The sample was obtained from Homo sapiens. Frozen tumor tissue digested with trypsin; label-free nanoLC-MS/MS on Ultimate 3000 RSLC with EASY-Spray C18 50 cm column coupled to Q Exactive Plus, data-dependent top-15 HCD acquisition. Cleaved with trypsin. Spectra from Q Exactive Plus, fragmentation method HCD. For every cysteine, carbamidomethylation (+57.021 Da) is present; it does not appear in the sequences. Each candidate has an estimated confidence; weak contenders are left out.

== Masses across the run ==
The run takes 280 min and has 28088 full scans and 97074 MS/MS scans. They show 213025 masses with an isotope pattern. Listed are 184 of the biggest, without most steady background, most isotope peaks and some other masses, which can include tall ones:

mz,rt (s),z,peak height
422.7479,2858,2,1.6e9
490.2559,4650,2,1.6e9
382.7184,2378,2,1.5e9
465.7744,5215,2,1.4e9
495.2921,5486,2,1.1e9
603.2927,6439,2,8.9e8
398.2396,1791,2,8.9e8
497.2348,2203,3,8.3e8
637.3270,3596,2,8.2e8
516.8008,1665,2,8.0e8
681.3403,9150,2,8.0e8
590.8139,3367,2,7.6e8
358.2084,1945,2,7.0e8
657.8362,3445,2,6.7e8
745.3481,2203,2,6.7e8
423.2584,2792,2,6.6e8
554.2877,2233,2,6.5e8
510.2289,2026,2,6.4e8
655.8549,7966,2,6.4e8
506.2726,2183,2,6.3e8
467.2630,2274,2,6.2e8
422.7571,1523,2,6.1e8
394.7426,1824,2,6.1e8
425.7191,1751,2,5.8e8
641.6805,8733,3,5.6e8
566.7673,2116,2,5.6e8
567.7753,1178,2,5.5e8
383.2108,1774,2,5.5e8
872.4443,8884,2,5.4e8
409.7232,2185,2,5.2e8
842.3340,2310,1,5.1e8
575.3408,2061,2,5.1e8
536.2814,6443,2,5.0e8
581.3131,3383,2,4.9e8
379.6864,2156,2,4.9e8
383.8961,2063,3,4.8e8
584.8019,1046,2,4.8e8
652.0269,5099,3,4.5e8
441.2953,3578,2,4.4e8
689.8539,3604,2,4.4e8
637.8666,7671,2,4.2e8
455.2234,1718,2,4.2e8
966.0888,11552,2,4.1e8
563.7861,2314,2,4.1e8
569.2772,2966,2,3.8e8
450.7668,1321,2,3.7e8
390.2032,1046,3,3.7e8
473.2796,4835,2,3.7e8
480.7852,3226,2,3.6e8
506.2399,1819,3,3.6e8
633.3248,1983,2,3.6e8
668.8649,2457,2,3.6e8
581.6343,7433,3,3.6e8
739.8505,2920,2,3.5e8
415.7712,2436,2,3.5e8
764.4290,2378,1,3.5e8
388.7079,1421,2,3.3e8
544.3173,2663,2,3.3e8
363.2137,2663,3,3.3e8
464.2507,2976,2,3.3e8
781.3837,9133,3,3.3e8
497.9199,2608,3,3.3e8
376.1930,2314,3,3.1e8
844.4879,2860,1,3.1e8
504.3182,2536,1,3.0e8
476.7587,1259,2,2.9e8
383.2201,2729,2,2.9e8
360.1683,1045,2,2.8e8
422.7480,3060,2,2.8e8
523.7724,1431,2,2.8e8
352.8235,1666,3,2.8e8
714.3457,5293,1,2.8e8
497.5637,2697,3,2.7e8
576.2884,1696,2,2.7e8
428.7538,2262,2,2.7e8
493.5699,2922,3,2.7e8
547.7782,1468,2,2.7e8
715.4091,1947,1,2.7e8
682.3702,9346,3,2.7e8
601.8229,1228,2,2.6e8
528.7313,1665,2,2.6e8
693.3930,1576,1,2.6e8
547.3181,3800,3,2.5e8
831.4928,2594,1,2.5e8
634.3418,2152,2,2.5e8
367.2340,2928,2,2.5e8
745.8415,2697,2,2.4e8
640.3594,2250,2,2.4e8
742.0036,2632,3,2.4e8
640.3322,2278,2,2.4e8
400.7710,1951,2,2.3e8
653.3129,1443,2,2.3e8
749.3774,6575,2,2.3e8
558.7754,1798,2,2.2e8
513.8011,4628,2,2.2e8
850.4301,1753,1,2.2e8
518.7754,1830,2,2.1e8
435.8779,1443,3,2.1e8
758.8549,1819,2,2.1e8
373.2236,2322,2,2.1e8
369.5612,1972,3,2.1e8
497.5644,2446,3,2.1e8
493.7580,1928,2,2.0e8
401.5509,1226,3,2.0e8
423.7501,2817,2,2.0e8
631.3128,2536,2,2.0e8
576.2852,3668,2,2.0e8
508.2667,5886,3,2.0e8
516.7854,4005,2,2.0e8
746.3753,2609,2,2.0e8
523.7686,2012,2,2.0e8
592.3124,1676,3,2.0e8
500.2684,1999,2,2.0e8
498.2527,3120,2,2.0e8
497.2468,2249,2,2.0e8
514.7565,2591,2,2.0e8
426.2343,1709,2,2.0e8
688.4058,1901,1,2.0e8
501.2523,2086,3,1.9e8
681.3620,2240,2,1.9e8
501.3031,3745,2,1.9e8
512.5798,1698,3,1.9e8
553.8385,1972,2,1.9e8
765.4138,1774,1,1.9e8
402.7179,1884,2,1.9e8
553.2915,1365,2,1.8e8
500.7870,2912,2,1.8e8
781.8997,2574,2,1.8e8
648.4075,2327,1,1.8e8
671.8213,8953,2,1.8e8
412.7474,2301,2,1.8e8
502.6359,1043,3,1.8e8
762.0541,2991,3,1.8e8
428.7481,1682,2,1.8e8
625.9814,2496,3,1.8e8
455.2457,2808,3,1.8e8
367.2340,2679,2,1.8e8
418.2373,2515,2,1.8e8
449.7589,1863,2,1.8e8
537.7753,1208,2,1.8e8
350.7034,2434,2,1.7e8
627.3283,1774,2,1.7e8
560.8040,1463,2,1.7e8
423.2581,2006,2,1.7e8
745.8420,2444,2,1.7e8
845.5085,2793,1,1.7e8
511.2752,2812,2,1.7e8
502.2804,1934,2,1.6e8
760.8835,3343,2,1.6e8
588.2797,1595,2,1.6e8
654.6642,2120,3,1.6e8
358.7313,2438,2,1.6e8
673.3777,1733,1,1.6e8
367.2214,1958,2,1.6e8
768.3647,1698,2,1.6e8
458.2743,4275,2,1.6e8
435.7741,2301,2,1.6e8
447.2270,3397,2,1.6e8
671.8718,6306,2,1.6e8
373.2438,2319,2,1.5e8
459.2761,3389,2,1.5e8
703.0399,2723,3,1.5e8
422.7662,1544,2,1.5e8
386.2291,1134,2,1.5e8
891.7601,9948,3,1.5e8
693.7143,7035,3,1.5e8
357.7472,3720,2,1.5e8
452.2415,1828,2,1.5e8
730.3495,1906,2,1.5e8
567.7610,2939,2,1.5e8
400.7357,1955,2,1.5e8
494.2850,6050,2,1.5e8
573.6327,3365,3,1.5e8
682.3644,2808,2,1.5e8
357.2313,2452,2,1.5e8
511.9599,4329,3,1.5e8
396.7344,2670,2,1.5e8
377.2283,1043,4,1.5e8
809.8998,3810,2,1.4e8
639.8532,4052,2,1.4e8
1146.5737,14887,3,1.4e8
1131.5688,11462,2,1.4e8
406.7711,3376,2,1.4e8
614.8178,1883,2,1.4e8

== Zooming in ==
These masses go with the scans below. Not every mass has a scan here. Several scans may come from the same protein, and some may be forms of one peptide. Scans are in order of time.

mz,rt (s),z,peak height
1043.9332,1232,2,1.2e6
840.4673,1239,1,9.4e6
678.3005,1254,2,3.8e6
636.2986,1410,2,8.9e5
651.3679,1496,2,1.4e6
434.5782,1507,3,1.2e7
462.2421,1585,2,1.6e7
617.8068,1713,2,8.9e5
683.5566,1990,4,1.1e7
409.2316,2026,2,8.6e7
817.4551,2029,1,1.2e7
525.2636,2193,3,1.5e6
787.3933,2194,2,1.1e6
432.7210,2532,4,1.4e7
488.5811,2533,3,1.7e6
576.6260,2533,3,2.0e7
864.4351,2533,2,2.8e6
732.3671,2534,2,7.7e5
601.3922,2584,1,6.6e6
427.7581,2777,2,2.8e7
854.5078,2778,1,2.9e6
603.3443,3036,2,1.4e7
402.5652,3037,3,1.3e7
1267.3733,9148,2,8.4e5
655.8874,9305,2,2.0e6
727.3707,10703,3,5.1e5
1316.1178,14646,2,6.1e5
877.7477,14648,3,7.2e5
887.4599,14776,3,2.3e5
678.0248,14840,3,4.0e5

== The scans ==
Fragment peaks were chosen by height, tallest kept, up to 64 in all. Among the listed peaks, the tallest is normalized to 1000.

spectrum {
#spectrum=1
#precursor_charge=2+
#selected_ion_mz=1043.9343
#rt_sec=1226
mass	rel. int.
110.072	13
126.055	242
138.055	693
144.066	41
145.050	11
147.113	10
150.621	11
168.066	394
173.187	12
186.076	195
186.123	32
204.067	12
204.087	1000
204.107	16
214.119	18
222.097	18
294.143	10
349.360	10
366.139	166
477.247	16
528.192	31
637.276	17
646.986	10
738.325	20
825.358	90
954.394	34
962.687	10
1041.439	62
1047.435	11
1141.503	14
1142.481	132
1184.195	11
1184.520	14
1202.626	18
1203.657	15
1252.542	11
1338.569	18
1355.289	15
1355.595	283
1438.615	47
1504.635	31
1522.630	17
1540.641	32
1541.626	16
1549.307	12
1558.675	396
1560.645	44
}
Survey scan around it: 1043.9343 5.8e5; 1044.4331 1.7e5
Fragment matches: {"147.113": "y1", "477.247": "y4", "637.276": "y5", "738.325": "y6", "825.358": "y7", "954.394": "y8", "1041.439": "y9", "1142.481": "y10", "214.119": "b2", "186.123": "a2", "138.055": "HexNAc fragment", "144.066": "HexNAc fragment", "168.066": "HexNAc-2H2O", "186.076": "HexNAc-H2O", "204.087": "HexNAc", "366.139": "HexHexNAc", "528.192": "Hex2HexNAc", "1355.595": "Y0", "1558.675": "Y1"}
Candidate: N(+730.26)VTSESTCCVAK selected as M+1
Reliability: fairly confident, 90%
Runners-up: none

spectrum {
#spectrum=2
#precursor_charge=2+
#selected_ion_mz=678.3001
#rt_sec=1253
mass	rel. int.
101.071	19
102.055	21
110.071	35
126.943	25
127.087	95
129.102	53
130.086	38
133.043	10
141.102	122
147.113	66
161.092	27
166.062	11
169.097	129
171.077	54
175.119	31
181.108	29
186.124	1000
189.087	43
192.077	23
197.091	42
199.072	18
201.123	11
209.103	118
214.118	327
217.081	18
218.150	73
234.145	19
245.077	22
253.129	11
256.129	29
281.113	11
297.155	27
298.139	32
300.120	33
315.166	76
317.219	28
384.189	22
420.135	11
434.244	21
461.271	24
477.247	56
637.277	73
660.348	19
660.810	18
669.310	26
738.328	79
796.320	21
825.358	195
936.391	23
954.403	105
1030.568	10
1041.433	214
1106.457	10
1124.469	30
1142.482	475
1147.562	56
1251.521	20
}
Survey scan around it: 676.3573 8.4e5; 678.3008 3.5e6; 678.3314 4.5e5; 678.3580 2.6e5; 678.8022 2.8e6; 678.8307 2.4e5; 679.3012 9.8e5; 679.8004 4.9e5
Fragment matches: {"147.113": "y1", "218.150": "y2", "317.219": "y3", "477.247": "y4", "637.277": "y5", "738.328": "y6", "825.358": "y7", "954.403": "y8", "1041.433": "y9", "1142.482": "y10", "214.118": "b2", "315.166": "b3", "129.102": "y1-H2O", "130.086": "y1-NH3", "201.123": "y2-NH3", "936.391": "y8-H2O", "1124.469": "y10-H2O", "197.091": "b2-NH3", "297.155": "b3-H2O", "298.139": "b3-NH3", "384.189": "b4-H2O", "186.124": "a2", "161.092": "int(TS-CO)", "171.077": "int(TS-H2O)", "189.087": "int(TS)", "199.072": "int(SE-H2O)", "217.081": "int(SE)", "420.135": "int(CCV)", "102.055": "immonium E", "133.043": "immonium C(cam)"}
Candidate: NVTSESTCCVAK
Reliability: confident, 99%
Runners-up: none

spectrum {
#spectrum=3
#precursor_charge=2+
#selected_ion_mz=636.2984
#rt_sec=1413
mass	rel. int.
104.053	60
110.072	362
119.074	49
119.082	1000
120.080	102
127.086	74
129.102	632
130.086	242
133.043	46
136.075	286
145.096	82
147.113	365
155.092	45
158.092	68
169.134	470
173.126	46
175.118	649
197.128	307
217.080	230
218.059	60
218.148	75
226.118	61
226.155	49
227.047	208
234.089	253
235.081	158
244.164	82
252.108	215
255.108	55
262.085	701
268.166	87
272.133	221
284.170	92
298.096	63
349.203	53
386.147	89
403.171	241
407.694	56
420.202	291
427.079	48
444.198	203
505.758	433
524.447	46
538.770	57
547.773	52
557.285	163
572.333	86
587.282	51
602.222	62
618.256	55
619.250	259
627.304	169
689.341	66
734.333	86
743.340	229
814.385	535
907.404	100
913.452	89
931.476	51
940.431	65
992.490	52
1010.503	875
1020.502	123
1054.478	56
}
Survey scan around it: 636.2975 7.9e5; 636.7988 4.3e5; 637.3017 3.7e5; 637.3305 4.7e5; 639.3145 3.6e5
Fragment matches: {"147.113": "y1", "284.170": "y2", "444.198": "y3", "557.285": "y4", "743.340": "y6", "814.385": "y7", "407.694": "y7²⁺", "913.452": "y8", "1010.503": "y9", "505.758": "y9²⁺", "262.085": "b2", "129.102": "y1-H2O", "130.086": "y1-NH3", "992.490": "y9-H2O", "234.089": "a2", "268.166": "int(PVA)", "110.072": "immonium H", "133.043": "immonium C(cam)"}
Candidate: TCPVAGEICHK
Reliability: confident, 99%
Runners-up: none

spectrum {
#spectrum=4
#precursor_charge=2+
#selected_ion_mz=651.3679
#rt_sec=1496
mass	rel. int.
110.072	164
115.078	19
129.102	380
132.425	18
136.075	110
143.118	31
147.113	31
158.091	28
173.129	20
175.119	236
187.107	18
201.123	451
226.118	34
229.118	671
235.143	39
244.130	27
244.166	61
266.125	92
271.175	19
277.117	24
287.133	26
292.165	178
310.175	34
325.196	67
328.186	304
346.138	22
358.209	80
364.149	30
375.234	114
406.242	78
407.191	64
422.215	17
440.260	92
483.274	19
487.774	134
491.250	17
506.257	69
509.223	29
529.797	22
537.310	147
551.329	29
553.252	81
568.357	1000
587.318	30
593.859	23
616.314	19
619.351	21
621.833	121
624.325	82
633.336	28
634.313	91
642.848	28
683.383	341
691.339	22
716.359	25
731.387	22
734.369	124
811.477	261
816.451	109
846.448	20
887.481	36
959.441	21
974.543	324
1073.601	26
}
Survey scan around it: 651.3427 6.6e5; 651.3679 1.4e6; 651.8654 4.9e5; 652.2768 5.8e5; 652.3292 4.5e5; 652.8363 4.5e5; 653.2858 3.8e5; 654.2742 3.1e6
Fragment matches: {"147.113": "y1", "244.166": "y2", "568.357": "y5", "683.383": "y6", "811.477": "y7", "406.242": "y7²⁺", "974.543": "y8", "487.774": "y8²⁺", "1073.601": "y9", "537.310": "y9²⁺", "229.118": "b2", "328.186": "b3", "491.250": "b4", "619.351": "b5", "310.175": "b5²⁺", "734.369": "b6", "129.102": "y1-H2O", "551.329": "y5-NH3", "716.359": "b6-H2O", "201.123": "a2", "642.848": "prec-NH3²⁺", "244.130": "int(KD)", "292.165": "int(YK)", "325.196": "int(PAR)", "407.191": "int(YKD)", "506.257": "int(VYKD)", "136.075": "immonium Y"}
Candidate: DLVYKDPARPK
Reliability: fairly confident, 90%
Runners-up: none

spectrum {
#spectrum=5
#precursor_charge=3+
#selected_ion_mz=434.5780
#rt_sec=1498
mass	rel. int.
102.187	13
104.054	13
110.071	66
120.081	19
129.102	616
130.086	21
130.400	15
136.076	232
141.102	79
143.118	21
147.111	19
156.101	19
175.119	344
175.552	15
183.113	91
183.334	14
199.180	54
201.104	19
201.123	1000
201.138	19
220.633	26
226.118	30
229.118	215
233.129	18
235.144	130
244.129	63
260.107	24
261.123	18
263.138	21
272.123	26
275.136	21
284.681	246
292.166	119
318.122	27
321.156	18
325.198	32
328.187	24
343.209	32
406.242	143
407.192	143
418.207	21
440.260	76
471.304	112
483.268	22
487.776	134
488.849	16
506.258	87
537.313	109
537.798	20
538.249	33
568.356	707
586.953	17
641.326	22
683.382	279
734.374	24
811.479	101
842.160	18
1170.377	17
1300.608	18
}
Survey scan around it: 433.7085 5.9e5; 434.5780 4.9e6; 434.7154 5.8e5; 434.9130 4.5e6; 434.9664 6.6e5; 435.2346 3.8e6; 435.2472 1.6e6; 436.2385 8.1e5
The same neutral mass as scan 4, at another charge and at about the same time. Recurring here: that scan's b6, y1, y5, y6, y7, y7²⁺, y8²⁺ and y9²⁺.
Fragment matches: {"147.111": "y1", "471.304": "y4", "568.356": "y5", "284.681": "y5²⁺", "683.382": "y6", "811.479": "y7", "406.242": "y7²⁺", "487.776": "y8²⁺", "537.313": "y9²⁺", "229.118": "b2", "328.187": "b3", "734.374": "b6", "129.102": "y1-H2O", "130.086": "y1-NH3", "201.123": "a2", "235.144": "int(VY-CO)", "244.129": "int(KD)", "263.138": "int(VY)", "292.166": "int(YK)", "325.198": "int(PAR)", "407.192": "int(YKD)", "506.258": "int(VYKD)", "136.076": "immonium Y"}
Candidate: DLVYKDPARPK
Reliability: confident, 99%
Runners-up: none

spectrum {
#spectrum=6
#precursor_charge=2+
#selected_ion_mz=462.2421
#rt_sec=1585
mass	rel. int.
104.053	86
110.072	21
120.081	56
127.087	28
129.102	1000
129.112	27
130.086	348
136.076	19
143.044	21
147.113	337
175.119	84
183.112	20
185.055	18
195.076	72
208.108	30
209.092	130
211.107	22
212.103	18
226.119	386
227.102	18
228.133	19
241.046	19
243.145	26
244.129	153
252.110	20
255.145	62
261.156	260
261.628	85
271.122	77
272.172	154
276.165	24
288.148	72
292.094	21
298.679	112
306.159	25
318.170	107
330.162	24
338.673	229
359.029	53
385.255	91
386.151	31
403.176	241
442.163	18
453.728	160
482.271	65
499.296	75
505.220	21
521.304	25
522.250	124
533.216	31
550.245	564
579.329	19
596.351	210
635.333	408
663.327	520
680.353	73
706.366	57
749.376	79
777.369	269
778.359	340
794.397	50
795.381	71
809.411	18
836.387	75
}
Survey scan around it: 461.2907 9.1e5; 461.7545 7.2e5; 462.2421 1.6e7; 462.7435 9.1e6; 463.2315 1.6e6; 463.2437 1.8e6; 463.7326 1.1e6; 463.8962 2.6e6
Fragment matches: {"147.113": "y1", "261.156": "y2", "521.304": "y4", "288.148": "b2", "403.176": "b3", "550.245": "b4", "663.327": "b5", "777.369": "b6", "129.102": "y1-H2O", "130.086": "y1-NH3", "243.145": "y2-H2O", "244.129": "y2-NH3", "271.122": "b2-NH3", "386.151": "b3-NH3", "533.216": "b4-NH3", "522.250": "a4", "635.333": "a5", "749.376": "a6", "453.728": "prec-NH3²⁺", "228.133": "int(IN)", "104.053": "immonium M", "120.081": "immonium F", "129.112": "immonium R"}
Candidate: MRDFINK
Reliability: confident, 98%
Runners-up: none

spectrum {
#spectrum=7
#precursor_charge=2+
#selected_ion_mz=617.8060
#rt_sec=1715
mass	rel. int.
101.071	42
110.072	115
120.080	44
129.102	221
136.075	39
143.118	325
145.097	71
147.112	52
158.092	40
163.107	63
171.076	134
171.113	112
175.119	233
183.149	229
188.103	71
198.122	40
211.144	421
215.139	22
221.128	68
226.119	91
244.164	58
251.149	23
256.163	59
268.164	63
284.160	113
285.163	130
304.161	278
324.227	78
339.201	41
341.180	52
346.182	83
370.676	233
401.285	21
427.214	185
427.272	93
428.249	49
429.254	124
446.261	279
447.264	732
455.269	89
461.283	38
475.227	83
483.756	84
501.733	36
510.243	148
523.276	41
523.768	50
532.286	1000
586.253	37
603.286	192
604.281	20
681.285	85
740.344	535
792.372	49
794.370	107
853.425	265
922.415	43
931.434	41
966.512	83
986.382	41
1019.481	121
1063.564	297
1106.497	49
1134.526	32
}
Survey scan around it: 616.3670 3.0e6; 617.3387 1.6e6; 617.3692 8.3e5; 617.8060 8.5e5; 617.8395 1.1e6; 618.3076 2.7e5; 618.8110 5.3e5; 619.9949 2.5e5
Fragment matches: {"175.119": "y1", "304.161": "y2", "681.285": "y5", "794.370": "y6", "922.415": "y7", "1019.481": "y8", "510.243": "y8²⁺", "1106.497": "y9", "158.092": "y1-NH3", "501.733": "y8-NH3²⁺", "198.122": "b2-H2O", "101.071": "immonium Q", "120.080": "immonium F"}
Candidate: KSPQIFDDER
Reliability: fairly confident, 90%
Runners-up: none

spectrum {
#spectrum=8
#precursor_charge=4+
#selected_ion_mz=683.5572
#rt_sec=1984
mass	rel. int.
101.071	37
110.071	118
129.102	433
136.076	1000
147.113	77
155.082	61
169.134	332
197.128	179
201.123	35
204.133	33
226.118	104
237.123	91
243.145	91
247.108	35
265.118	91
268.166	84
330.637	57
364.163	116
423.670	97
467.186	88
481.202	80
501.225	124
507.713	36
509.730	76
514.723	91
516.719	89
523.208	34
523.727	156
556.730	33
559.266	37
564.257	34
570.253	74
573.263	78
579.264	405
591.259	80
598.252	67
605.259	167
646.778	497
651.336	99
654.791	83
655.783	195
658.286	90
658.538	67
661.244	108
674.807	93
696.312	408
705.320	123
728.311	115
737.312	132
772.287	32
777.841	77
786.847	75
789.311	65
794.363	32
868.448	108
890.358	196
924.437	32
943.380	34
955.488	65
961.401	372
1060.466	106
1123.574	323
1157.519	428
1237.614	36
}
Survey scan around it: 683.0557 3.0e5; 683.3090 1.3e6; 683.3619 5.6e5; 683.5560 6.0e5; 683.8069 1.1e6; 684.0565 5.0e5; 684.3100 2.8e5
Fragment matches: {"147.113": "y1", "204.133": "y2", "364.163": "y3", "501.225": "y4", "661.244": "y5", "789.311": "y6", "890.358": "y7", "961.401": "y8", "481.202": "y8²⁺", "1060.466": "y9", "1157.519": "y10", "579.264": "y10²⁺", "658.286": "y23⁴⁺", "197.128": "b2", "516.719": "b10²⁺", "573.263": "b11²⁺", "654.791": "b12²⁺", "705.320": "b13²⁺", "786.847": "b14²⁺", "129.102": "y1-H2O", "772.287": "y6-NH3", "943.380": "y8-H2O", "570.253": "y10-H2O²⁺", "507.713": "b10-H2O²⁺", "564.257": "b11-H2O²⁺", "696.312": "b13-H2O²⁺", "777.841": "b14-H2O²⁺", "169.134": "a2", "155.082": "int(PG)", "201.123": "int(SL)", "237.123": "int(YT-CO)", "247.108": "int(YT-H2O)", "265.118": "int(YT)", "268.166": "int(PVA)", "523.208": "int(PGCAH)", "101.071": "immonium Q", "110.071": "immonium H", "136.076": "immonium Y", "658.538": "y23⁴⁺ iso1"}
Candidate: VPGCAHHADSLYTYPVATQCHCGK selected as M+2
Reliability: confident, 99%
Runners-up: none

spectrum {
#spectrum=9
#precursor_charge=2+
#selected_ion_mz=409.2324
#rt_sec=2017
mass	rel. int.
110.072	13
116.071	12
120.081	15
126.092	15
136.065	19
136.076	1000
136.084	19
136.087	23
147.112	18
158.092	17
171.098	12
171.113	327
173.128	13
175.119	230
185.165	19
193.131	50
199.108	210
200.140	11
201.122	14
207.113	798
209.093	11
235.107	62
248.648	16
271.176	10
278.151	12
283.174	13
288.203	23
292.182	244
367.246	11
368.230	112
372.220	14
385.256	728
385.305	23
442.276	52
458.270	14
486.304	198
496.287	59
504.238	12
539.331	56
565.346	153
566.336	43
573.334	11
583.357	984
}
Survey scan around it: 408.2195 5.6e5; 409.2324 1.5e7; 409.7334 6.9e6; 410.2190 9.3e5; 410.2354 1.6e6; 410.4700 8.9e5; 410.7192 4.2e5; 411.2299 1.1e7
Fragment matches: {"175.119": "y1", "288.203": "y2", "385.256": "y3", "486.304": "y4", "583.357": "y5", "292.182": "y5²⁺", "235.107": "b2", "158.092": "y1-NH3", "271.176": "y2-NH3", "367.246": "y3-H2O", "368.230": "y3-NH3", "565.346": "y5-H2O", "283.174": "y5-H2O²⁺", "207.113": "a2", "171.113": "int(PT-CO)", "199.108": "int(PT)", "136.076": "immonium Y"}
Candidate: AYPTPLR
Reliability: confident, 99%
Runners-up: none

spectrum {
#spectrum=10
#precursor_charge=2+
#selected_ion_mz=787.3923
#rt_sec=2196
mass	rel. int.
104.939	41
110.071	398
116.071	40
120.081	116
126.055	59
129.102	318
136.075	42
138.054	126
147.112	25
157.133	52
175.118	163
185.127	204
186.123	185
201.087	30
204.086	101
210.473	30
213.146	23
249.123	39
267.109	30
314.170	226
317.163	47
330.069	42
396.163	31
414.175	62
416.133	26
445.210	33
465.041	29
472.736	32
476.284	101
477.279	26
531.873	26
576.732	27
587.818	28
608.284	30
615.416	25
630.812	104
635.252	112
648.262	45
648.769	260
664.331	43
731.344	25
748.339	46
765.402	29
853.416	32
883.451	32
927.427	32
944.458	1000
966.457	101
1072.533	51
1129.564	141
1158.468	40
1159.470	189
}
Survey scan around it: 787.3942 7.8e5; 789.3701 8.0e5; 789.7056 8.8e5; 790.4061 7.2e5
Fragment matches: {"175.118": "y1", "635.252": "y5", "748.339": "y6", "944.458": "y8", "472.736": "y8²⁺", "1129.564": "y10", "630.812": "y11²⁺", "185.127": "b2", "314.170": "b3", "445.210": "b4", "927.427": "y8-NH3", "157.133": "a2", "186.123": "int(GK)", "201.087": "int(AE)", "317.163": "int(MGK)"}
Candidate: IAEMGKPVLGENCR
Reliability: confident, 99%
Runners-up: none

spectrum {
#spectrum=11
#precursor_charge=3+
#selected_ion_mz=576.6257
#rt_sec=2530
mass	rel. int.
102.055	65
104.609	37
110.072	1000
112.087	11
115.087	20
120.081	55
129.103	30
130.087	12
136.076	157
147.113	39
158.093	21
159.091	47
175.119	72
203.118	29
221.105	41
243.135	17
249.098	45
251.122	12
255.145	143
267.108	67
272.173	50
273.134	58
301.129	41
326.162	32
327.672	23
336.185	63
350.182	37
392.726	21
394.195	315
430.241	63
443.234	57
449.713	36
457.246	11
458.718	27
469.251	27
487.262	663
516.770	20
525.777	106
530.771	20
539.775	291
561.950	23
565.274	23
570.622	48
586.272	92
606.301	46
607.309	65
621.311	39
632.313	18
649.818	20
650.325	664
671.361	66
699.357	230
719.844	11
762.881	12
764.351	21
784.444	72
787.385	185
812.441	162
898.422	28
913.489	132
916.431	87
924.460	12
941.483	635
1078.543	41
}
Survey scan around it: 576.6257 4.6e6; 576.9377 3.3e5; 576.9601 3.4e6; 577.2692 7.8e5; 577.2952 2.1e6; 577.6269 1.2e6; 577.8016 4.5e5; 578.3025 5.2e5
Fragment matches: {"175.119": "y1", "272.173": "y2", "430.241": "y4", "487.262": "y5", "650.325": "y6", "787.385": "y7", "394.195": "y7²⁺", "916.431": "y8", "458.718": "y8²⁺", "586.272": "b4", "699.357": "b5", "350.182": "b5²⁺", "812.441": "b6", "941.483": "b7", "1078.543": "b8", "539.775": "b8²⁺", "621.311": "b9²⁺", "649.818": "b10²⁺", "158.093": "y1-NH3", "255.145": "y2-NH3", "469.251": "y5-H2O", "632.313": "y6-H2O", "898.422": "y8-H2O", "449.713": "y8-H2O²⁺", "762.881": "y13-NH3²⁺", "326.162": "b2-NH3", "924.460": "b7-NH3", "530.771": "b8-H2O²⁺", "719.844": "b12-H2O²⁺", "671.361": "a5", "784.444": "a6", "913.489": "a7", "570.622": "prec-H2O³⁺", "243.135": "int(LE)", "249.098": "int(EH-H2O)", "267.108": "int(EH)", "273.134": "int(HY-CO)", "301.129": "int(HY)", "102.055": "immonium E", "110.072": "immonium H", "112.087": "immonium R-NH3", "136.076": "immonium Y", "159.091": "immonium W"}
Candidate: WRENLLEHYGGTPR
Reliability: confident, 99%
Runners-up: none

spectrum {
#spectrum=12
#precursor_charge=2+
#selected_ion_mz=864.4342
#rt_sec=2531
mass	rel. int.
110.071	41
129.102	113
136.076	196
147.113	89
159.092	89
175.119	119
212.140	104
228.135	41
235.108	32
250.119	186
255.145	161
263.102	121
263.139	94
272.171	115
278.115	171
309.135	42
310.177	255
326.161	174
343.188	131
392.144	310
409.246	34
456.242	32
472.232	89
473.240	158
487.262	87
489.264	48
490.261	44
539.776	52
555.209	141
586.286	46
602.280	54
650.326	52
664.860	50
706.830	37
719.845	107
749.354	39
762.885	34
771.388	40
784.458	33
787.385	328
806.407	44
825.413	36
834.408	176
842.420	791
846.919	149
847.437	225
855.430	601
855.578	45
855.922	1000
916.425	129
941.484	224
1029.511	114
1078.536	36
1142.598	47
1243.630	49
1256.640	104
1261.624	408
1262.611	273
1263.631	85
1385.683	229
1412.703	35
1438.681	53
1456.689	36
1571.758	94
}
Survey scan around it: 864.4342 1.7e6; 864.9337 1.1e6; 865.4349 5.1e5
The same neutral mass as scan 11, at another charge and at about the same time. The peaks in common include that scan's b8, b8²⁺, y1, y2, y5, y6, y7 and y8.
Fragment matches: {"175.119": "y1", "272.171": "y2", "487.262": "y5", "650.326": "y6", "787.385": "y7", "916.425": "y8", "1029.511": "y9", "1142.598": "y10", "1256.640": "y11", "1385.683": "y12", "771.388": "y13²⁺", "343.188": "b2", "472.232": "b3", "941.484": "b7", "1078.536": "b8", "539.776": "b8²⁺", "1456.689": "b12", "255.145": "y2-NH3", "762.885": "y13-NH3²⁺", "326.161": "b2-NH3", "1438.681": "b12-H2O", "719.845": "b12-H2O²⁺", "855.430": "prec-H2O²⁺", "855.922": "prec-NH3²⁺", "228.135": "int(NL)", "278.115": "int(YGG)", "110.071": "immonium H", "136.076": "immonium Y", "159.092": "immonium W"}
Candidate: WRENLLEHYGGTPR
Reliability: confident, 99%
Runners-up: none

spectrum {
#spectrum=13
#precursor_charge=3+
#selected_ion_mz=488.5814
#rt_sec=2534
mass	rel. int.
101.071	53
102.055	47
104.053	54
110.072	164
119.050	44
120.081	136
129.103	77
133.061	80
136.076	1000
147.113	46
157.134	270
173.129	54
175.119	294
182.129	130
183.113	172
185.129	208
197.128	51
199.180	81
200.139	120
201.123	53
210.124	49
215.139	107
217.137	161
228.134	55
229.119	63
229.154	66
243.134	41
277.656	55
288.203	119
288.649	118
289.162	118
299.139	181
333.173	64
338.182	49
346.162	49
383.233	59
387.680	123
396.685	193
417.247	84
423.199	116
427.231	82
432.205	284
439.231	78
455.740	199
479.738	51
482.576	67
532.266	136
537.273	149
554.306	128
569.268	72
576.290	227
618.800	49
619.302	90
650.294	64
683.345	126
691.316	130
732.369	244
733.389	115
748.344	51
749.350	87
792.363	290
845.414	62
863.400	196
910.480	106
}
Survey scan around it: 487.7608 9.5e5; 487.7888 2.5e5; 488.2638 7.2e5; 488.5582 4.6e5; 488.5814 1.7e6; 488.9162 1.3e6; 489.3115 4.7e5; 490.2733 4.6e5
Fragment matches: {"175.119": "y1", "288.203": "y2", "417.247": "y3", "554.306": "y4", "277.656": "y4²⁺", "683.345": "y5", "427.231": "y7²⁺", "910.480": "y8", "455.740": "y8²⁺", "537.273": "y9²⁺", "618.800": "y10²⁺", "228.134": "b2", "333.173": "y5-H2O²⁺", "210.124": "b2-H2O", "650.294": "b6-H2O", "101.071": "a1", "200.139": "a2", "482.576": "prec-H2O³⁺", "732.369": "prec²⁺", "102.055": "immonium E", "110.072": "immonium H", "136.076": "immonium Y"}
Candidate: QVYYGGIEHEIR
Reliability: confident, 99%
Runners-up: none

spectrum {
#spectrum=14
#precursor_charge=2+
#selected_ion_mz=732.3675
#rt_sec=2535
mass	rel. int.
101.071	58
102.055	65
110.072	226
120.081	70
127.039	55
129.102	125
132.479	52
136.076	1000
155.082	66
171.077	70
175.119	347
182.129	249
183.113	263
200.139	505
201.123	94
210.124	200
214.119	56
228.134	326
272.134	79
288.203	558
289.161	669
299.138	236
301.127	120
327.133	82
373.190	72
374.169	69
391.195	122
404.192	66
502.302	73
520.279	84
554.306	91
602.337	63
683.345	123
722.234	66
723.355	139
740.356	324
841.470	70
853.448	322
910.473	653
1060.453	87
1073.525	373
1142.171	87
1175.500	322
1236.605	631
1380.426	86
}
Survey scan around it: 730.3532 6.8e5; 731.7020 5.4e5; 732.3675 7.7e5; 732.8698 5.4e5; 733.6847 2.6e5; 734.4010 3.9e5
The same neutral mass as scan 13, at another charge and at about the same time. The peaks in common include scan 13's b2, y1, y2, y4, y5 and y8.
Fragment matches: {"175.119": "y1", "288.203": "y2", "554.306": "y4", "683.345": "y5", "853.448": "y7", "910.473": "y8", "1073.525": "y9", "1236.605": "y10", "228.134": "b2", "391.195": "b3", "210.124": "b2-H2O", "373.190": "b3-H2O", "374.169": "b3-NH3", "101.071": "a1", "200.139": "a2", "723.355": "prec-H2O²⁺", "299.138": "int(YY-CO)", "327.133": "int(YY)", "102.055": "immonium E", "110.072": "immonium H", "136.076": "immonium Y"}
Candidate: QVYYGGIEHEIR
Reliability: confident, 99%
Runners-up: none

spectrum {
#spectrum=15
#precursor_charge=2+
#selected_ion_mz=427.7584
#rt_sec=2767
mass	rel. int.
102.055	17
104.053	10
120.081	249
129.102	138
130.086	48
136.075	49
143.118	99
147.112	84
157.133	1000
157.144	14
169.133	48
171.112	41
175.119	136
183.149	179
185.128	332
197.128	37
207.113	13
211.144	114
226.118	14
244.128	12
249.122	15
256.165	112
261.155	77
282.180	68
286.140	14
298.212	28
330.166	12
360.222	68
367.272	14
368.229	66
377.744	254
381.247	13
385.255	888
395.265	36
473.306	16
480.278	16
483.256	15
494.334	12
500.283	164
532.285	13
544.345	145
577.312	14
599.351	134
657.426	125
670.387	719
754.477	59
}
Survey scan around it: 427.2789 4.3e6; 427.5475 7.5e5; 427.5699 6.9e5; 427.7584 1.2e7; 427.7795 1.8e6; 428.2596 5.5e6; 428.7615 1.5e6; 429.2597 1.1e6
Fragment matches: {"175.119": "y1", "385.255": "y3", "500.283": "y4", "599.351": "y5", "670.387": "y6", "185.128": "b2", "256.165": "b3", "368.229": "y3-NH3", "483.256": "y4-NH3", "157.133": "a2", "143.118": "int(AV-CO)", "171.112": "int(AV)", "183.149": "int(PI-CO)", "211.144": "int(PI)", "286.140": "int(AVD)"}
Candidate: AIAVDPIR
Reliability: confident, 98%
Runners-up: none
Apparently also in the isolation window: VPLAIVNK (2+, m/z 427.28): y1 147.112, b2 197.128, y2 261.155, y3 360.222, b4 381.247, y4 473.306, b5 494.334, y5 544.345, y6 657.426, y7 754.477

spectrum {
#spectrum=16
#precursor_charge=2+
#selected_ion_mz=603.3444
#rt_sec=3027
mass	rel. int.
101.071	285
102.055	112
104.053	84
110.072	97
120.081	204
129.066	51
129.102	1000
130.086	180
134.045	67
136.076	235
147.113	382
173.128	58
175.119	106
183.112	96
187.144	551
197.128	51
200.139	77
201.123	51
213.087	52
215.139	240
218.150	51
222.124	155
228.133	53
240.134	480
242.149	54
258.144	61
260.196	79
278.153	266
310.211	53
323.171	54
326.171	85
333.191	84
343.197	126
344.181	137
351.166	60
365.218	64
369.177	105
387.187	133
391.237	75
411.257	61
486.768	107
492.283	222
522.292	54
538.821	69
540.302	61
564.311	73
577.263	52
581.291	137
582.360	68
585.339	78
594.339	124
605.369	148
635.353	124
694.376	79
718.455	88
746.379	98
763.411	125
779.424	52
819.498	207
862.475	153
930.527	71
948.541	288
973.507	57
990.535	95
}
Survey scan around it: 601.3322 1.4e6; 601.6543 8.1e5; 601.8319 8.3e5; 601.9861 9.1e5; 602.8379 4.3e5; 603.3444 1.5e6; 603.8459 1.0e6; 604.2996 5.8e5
Fragment matches: {"147.113": "y1", "278.153": "y2", "391.237": "y3", "492.283": "y4", "605.369": "y5", "718.455": "y6", "819.498": "y7", "948.541": "y8", "538.821": "y9²⁺", "258.144": "b2", "387.187": "b3", "129.102": "y1-H2O", "130.086": "y1-NH3", "930.527": "y8-H2O", "240.134": "b2-H2O", "369.177": "b3-H2O", "102.055": "a1", "594.339": "prec-H2O²⁺", "326.171": "int(ETL-H2O)", "344.181": "int(ETL)", "104.053": "immonium M"}
Candidate: EKETLITIMK
Reliability: confident, 99%
Runners-up: none

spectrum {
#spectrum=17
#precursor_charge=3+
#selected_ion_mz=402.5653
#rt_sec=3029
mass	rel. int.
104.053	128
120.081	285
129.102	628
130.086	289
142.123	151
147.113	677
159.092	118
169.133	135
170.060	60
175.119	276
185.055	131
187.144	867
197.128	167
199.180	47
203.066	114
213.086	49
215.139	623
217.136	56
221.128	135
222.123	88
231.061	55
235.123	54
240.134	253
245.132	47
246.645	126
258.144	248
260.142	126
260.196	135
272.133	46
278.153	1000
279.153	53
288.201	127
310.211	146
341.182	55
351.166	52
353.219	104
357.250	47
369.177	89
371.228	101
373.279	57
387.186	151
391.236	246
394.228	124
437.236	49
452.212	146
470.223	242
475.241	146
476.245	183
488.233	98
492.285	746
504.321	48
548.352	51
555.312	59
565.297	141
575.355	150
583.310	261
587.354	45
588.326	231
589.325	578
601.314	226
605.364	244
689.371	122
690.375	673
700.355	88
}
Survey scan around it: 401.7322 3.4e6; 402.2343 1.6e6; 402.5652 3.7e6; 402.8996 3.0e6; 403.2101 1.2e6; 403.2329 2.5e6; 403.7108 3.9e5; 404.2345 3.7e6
The same neutral mass as scan 16, at another charge and at about the same time. Recurring here: scan 16's b2, b3, y1, y2, y3, y4 and y5.
Fragment matches: {"147.113": "y1", "278.153": "y2", "391.236": "y3", "492.285": "y4", "246.645": "y4²⁺", "605.364": "y5", "258.144": "b2", "387.186": "b3", "488.233": "b4", "601.314": "b5", "129.102": "y1-H2O", "130.086": "y1-NH3", "260.142": "y2-H2O", "587.354": "y5-H2O", "240.134": "b2-H2O", "369.177": "b3-H2O", "470.223": "b4-H2O", "583.310": "b5-H2O", "104.053": "immonium M"}
Candidate: EKETLITIMK
Reliability: confident, 99%
Runners-up: none

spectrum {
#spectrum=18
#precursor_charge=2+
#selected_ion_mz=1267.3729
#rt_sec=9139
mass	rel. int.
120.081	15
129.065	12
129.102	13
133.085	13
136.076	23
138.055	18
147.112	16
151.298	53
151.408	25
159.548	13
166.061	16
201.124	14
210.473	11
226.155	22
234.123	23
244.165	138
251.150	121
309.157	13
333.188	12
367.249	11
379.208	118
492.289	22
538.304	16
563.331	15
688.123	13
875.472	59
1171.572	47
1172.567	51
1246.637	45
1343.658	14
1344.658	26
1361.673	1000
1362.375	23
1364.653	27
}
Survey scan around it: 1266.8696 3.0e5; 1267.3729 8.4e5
Fragment matches: no ion series assigned
Candidate: unidentified

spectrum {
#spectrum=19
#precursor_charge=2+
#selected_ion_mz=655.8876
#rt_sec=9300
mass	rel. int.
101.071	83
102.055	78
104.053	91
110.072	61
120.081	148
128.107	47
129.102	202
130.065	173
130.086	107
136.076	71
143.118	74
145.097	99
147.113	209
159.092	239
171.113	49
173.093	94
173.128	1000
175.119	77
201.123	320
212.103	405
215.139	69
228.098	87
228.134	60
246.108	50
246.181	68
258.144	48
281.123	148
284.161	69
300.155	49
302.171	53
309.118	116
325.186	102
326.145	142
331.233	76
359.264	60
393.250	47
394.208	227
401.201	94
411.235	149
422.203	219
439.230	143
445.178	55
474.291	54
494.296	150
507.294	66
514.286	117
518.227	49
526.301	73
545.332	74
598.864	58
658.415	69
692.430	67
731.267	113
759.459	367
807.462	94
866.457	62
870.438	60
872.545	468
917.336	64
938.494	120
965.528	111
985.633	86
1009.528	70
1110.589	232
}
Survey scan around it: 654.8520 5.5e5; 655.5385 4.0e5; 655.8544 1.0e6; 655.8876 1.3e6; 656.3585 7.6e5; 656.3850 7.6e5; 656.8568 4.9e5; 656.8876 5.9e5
Fragment matches: {"147.113": "y1", "246.181": "y2", "359.264": "y3", "474.291": "y4", "545.332": "y5", "658.415": "y6", "759.459": "y7", "872.545": "y8", "985.633": "y9", "598.864": "y11²⁺", "212.103": "b3", "326.145": "b4", "439.230": "b5", "129.102": "y1-H2O", "130.086": "y1-NH3", "309.118": "b4-NH3", "422.203": "b5-NH3", "411.235": "a5", "300.155": "int(LAD)", "325.186": "int(PNI)", "401.201": "int(TLAD)"}
Candidate: GGPNIITLADIVK
Reliability: confident, 99%
Runners-up: none
Apparently also in the isolation window: TVTAMDVVYALK (2+, m/z 655.85): b2 201.123, b3 302.171, y3 331.233, y4 494.296, y6 692.430, y7 807.462, y10 1110.589

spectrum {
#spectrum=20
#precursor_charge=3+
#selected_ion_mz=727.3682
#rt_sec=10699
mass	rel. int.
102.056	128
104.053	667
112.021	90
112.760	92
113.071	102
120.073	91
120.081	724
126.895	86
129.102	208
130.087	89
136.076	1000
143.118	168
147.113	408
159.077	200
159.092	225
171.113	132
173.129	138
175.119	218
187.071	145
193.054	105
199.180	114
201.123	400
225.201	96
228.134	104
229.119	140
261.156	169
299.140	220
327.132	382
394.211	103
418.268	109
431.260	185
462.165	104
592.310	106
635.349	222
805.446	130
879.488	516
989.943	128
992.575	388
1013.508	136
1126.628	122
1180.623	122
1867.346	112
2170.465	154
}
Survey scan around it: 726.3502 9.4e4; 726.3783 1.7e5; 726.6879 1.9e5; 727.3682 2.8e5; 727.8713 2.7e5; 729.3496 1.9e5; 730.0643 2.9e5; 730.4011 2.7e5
Fragment matches: no ion series assigned
Candidate: no reliable match

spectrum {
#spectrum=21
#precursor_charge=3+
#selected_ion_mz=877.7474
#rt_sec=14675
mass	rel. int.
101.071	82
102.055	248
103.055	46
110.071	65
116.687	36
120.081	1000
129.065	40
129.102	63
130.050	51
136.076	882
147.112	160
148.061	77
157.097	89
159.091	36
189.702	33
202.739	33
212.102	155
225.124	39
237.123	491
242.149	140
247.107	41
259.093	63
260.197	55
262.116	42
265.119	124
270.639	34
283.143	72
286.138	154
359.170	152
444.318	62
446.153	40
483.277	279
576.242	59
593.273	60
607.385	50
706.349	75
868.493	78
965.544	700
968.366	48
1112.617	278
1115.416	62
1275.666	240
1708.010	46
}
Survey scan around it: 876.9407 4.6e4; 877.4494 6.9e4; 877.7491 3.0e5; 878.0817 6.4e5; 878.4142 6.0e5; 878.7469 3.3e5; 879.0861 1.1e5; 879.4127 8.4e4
Fragment matches: {"147.112": "y1", "260.197": "y2", "444.318": "y4", "607.385": "y5", "868.493": "y7", "965.544": "y8", "483.277": "y8²⁺", "1112.617": "y9", "1275.666": "y10", "265.119": "b2", "1115.416": "b9", "129.102": "y1-H2O", "247.107": "b2-H2O", "968.366": "b8-H2O", "237.123": "a2", "212.102": "int(PN)", "242.149": "int(LQ)", "259.093": "int(EE)", "359.170": "int(FPN)", "446.153": "int(SEDN)", "593.273": "int(PNFYA)", "101.071": "immonium Q", "102.055": "immonium E", "120.081": "immonium F", "136.076": "immonium Y"}
Candidate: TYSEDNFEELQYFPNFYALLK
Reliability: confident, 99%
Runners-up: none

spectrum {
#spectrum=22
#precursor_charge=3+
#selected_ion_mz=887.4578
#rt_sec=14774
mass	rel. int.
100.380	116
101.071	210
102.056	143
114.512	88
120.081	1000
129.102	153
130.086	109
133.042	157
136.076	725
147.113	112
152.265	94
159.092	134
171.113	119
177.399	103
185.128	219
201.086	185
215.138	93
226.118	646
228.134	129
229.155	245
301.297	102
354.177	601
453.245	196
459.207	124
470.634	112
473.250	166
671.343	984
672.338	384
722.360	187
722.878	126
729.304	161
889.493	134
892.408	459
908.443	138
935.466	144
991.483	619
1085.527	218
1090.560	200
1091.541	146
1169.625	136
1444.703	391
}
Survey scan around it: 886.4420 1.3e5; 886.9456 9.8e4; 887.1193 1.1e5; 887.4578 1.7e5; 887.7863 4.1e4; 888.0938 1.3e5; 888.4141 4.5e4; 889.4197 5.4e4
Fragment matches: no ion series assigned
Candidate: none found

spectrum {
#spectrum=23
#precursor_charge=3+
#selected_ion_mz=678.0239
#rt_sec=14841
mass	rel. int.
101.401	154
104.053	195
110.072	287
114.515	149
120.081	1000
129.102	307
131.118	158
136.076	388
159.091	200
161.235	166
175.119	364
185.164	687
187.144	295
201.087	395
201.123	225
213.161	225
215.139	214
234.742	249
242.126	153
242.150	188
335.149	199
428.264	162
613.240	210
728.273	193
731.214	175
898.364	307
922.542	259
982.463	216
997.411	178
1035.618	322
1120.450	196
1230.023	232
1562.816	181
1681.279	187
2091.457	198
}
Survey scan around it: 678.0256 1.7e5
Fragment matches: {"175.119": "y1", "335.149": "y2", "613.240": "y4", "728.273": "y5", "898.364": "y7", "215.139": "b2", "922.542": "b9", "1035.618": "b10", "187.144": "a2", "110.072": "immonium H", "136.076": "immonium Y"}
Candidate: TLLSLHGSIIVGIDYDCR
Reliability: fairly confident, 90%
Runners-up: none

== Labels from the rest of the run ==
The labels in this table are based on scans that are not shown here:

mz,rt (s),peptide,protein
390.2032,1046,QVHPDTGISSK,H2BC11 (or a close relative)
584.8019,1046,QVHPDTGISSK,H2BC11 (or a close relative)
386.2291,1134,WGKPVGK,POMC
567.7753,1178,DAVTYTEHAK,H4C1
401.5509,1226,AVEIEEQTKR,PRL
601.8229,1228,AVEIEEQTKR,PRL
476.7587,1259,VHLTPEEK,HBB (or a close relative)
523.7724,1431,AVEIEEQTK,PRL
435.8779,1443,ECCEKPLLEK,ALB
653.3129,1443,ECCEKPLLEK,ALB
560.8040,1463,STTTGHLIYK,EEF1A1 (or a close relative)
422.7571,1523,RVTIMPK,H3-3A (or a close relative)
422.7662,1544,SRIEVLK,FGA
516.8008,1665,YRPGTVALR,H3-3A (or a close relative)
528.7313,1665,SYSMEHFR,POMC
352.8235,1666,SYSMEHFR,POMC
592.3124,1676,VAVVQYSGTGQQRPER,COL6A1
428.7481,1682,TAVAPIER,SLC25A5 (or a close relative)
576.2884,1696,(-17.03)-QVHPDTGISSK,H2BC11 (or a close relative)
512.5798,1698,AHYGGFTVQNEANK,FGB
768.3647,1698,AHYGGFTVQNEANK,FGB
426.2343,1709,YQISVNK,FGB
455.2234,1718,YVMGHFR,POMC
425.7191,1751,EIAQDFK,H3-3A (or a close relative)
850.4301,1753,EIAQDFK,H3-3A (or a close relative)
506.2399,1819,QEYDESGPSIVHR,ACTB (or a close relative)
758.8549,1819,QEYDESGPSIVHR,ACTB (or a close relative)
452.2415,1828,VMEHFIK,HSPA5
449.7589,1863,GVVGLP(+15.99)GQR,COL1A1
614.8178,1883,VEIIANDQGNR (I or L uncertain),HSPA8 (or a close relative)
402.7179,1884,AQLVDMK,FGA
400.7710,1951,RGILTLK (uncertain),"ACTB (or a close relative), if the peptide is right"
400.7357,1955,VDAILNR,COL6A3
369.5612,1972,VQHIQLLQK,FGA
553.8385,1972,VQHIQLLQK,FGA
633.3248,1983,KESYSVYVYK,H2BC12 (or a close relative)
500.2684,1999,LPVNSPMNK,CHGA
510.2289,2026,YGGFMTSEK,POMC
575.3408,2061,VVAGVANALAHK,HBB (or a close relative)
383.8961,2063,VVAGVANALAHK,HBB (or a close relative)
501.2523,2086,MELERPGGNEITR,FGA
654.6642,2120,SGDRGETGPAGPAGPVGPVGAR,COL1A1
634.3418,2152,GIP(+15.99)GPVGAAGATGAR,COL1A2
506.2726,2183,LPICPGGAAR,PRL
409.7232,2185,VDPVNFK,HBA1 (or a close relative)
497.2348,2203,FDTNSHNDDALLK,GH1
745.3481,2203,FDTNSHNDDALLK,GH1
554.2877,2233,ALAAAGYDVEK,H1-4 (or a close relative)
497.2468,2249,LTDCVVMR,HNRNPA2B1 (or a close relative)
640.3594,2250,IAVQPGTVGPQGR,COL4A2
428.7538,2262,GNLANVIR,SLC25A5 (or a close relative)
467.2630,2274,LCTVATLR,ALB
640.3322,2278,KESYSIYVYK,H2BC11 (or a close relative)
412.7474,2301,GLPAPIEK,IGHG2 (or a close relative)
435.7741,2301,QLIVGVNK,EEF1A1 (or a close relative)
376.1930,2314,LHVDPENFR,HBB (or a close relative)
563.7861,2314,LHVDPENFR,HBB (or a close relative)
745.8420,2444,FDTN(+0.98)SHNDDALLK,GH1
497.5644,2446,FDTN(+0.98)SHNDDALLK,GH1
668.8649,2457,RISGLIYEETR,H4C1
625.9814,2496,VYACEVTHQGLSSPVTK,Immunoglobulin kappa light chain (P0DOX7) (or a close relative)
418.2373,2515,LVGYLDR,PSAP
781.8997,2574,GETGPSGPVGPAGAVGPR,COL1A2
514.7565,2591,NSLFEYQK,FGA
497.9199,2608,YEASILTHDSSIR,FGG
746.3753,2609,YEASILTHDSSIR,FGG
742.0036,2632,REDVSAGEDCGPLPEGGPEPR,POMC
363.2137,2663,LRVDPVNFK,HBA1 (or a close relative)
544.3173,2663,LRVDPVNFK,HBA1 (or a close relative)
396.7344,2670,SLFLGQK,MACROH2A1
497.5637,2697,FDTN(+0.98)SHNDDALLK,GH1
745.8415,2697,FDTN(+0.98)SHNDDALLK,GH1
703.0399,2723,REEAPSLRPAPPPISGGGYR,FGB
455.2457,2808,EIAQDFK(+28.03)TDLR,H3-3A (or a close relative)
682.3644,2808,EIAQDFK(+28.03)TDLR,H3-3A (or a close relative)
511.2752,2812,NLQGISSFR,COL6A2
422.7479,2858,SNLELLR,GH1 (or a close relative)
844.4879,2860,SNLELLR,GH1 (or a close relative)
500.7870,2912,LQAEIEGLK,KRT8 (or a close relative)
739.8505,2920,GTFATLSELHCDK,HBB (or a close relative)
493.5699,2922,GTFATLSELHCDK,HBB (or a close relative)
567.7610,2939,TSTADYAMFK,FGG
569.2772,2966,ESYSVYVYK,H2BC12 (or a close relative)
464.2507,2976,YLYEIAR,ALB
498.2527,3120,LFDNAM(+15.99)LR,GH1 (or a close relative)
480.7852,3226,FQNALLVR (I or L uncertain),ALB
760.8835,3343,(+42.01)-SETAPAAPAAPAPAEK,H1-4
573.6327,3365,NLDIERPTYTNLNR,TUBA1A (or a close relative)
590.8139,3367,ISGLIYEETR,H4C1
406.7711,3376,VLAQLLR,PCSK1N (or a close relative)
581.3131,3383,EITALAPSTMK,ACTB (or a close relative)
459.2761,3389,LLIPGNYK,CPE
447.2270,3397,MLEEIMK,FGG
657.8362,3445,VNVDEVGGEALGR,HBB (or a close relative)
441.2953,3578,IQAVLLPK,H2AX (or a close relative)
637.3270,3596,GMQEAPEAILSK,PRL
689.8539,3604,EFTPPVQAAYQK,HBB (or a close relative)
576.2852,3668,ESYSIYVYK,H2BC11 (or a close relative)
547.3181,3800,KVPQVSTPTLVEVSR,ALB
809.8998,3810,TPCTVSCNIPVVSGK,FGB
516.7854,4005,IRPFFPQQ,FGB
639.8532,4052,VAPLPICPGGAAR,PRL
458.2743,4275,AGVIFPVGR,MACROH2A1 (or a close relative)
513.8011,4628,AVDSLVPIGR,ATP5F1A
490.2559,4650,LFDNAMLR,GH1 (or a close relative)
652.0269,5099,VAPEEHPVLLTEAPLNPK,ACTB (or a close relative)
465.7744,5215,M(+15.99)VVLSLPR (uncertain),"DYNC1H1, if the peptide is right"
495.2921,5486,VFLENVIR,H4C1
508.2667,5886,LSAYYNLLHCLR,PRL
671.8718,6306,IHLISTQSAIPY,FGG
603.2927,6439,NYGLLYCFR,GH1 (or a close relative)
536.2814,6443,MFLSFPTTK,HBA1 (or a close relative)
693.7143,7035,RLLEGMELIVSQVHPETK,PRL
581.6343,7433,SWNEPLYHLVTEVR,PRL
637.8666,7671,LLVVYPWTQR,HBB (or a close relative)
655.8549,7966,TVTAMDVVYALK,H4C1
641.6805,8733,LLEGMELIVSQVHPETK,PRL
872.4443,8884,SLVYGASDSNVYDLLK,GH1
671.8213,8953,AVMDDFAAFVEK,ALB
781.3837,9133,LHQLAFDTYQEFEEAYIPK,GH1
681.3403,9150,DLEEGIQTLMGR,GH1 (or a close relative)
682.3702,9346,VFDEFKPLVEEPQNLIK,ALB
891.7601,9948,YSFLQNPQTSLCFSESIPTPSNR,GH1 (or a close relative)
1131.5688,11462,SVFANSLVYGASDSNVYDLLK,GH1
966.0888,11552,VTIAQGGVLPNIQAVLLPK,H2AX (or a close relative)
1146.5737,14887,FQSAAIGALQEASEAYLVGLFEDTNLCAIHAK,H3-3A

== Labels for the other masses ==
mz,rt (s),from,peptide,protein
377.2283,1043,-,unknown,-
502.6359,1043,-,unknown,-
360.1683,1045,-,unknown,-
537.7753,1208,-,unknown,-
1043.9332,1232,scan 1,N(+730.26)VTSESTCCVAK selected as M+1,CGA
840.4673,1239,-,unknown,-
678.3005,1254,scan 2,NVTSESTCCVAK,CGA
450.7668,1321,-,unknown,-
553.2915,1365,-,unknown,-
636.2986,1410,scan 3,TCPVAGEICHK,SGSM2
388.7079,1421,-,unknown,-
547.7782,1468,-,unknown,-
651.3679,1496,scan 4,DLVYKDPARPK,FSHB
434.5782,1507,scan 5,DLVYKDPARPK,FSHB
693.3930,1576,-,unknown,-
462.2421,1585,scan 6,MRDFINK,SCG3
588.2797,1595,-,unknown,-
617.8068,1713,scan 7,KSPQIFDDER,MYO1D
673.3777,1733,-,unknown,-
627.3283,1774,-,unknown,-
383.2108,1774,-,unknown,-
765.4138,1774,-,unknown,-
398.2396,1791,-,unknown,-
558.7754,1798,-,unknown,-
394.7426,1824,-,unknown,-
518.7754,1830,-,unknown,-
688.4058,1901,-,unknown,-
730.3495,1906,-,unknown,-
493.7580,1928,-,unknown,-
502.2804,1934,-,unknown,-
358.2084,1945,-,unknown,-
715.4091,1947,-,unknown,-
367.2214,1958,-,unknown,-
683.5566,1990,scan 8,VPGCAHHADSLYTYPVATQCHCGK selected as M+2,FSHB
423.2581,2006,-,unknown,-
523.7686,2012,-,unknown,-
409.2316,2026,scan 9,AYPTPLR,CGA
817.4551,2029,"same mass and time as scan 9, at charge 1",AYPTPLR,CGA
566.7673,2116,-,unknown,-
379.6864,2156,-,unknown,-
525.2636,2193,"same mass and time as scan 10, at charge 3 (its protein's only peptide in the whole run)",IAEMGKPVLGENCR,SLC8A2 (rests on one peptide)
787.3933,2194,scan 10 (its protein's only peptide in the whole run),IAEMGKPVLGENCR,SLC8A2 (rests on one peptide)
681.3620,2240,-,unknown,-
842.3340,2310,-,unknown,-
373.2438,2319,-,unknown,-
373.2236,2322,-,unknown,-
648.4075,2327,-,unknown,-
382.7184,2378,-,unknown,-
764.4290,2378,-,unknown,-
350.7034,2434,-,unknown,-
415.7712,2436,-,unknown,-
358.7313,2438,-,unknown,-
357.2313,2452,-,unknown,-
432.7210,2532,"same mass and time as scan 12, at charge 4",WRENLLEHYGGTPR,NID2
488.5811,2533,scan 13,QVYYGGIEHEIR,SGSM2
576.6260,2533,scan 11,WRENLLEHYGGTPR,NID2
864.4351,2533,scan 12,WRENLLEHYGGTPR,NID2
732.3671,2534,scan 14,QVYYGGIEHEIR,SGSM2
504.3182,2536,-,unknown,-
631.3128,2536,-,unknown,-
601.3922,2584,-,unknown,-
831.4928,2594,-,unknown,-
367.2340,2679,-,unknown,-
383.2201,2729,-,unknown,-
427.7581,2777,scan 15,AIAVDPIR,NID2 (or a close relative)
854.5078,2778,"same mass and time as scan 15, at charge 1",AIAVDPIR,NID2 (or a close relative)
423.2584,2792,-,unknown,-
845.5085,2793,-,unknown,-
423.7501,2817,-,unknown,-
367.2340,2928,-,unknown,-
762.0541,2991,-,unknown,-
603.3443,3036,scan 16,EKETLITIMK,SCG3
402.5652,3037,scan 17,EKETLITIMK,SCG3
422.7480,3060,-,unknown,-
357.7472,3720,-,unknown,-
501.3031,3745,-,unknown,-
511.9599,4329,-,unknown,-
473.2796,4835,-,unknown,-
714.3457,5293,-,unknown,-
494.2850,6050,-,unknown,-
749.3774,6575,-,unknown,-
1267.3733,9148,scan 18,unknown,-
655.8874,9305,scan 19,GGPNIITLADIVK,CSNK2A1 (or a close relative)
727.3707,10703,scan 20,unknown,-
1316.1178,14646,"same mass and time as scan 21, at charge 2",TYSEDNFEELQYFPNFYALLK,SCG3
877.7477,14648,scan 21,TYSEDNFEELQYFPNFYALLK,SCG3
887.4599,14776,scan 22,unknown,-
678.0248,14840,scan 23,TLLSLHGSIIVGIDYDCR,NID2

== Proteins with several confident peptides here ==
- Scans 1, 2 and 9: 2 peptides of Glycoprotein hormones alpha chain (CGA, P01215). These scans cover residues 60-66 and 76-87 of its 116 residues.
- Scans 3, 13 and 14: 2 peptides of Small G protein signaling modulator 2 (SGSM2, O43147). These scans cover residues 78-88 and 561-572 of its 1006 residues.
- Scans 4, 5 and 8: 2 peptides of Follitropin subunit beta (FSHB, P01225). These scans cover residues 54-64 and 81-104 of its 129 residues.
- Scans 6, 16, 17 and 21: 3 peptides of Secretogranin-3 (SCG3, Q8WXD2). These scans cover residues 265-285, 295-304 and 436-442 of its 468 residues.
- Scans 11, 12, 15 and 23: 3 peptides of Nidogen-2 (NID2, Q14112). These scans cover residues 1022-1035, 1135-1152 and 1233-1240 of its 1375 residues. 1 of the peptides could also come from a close relative.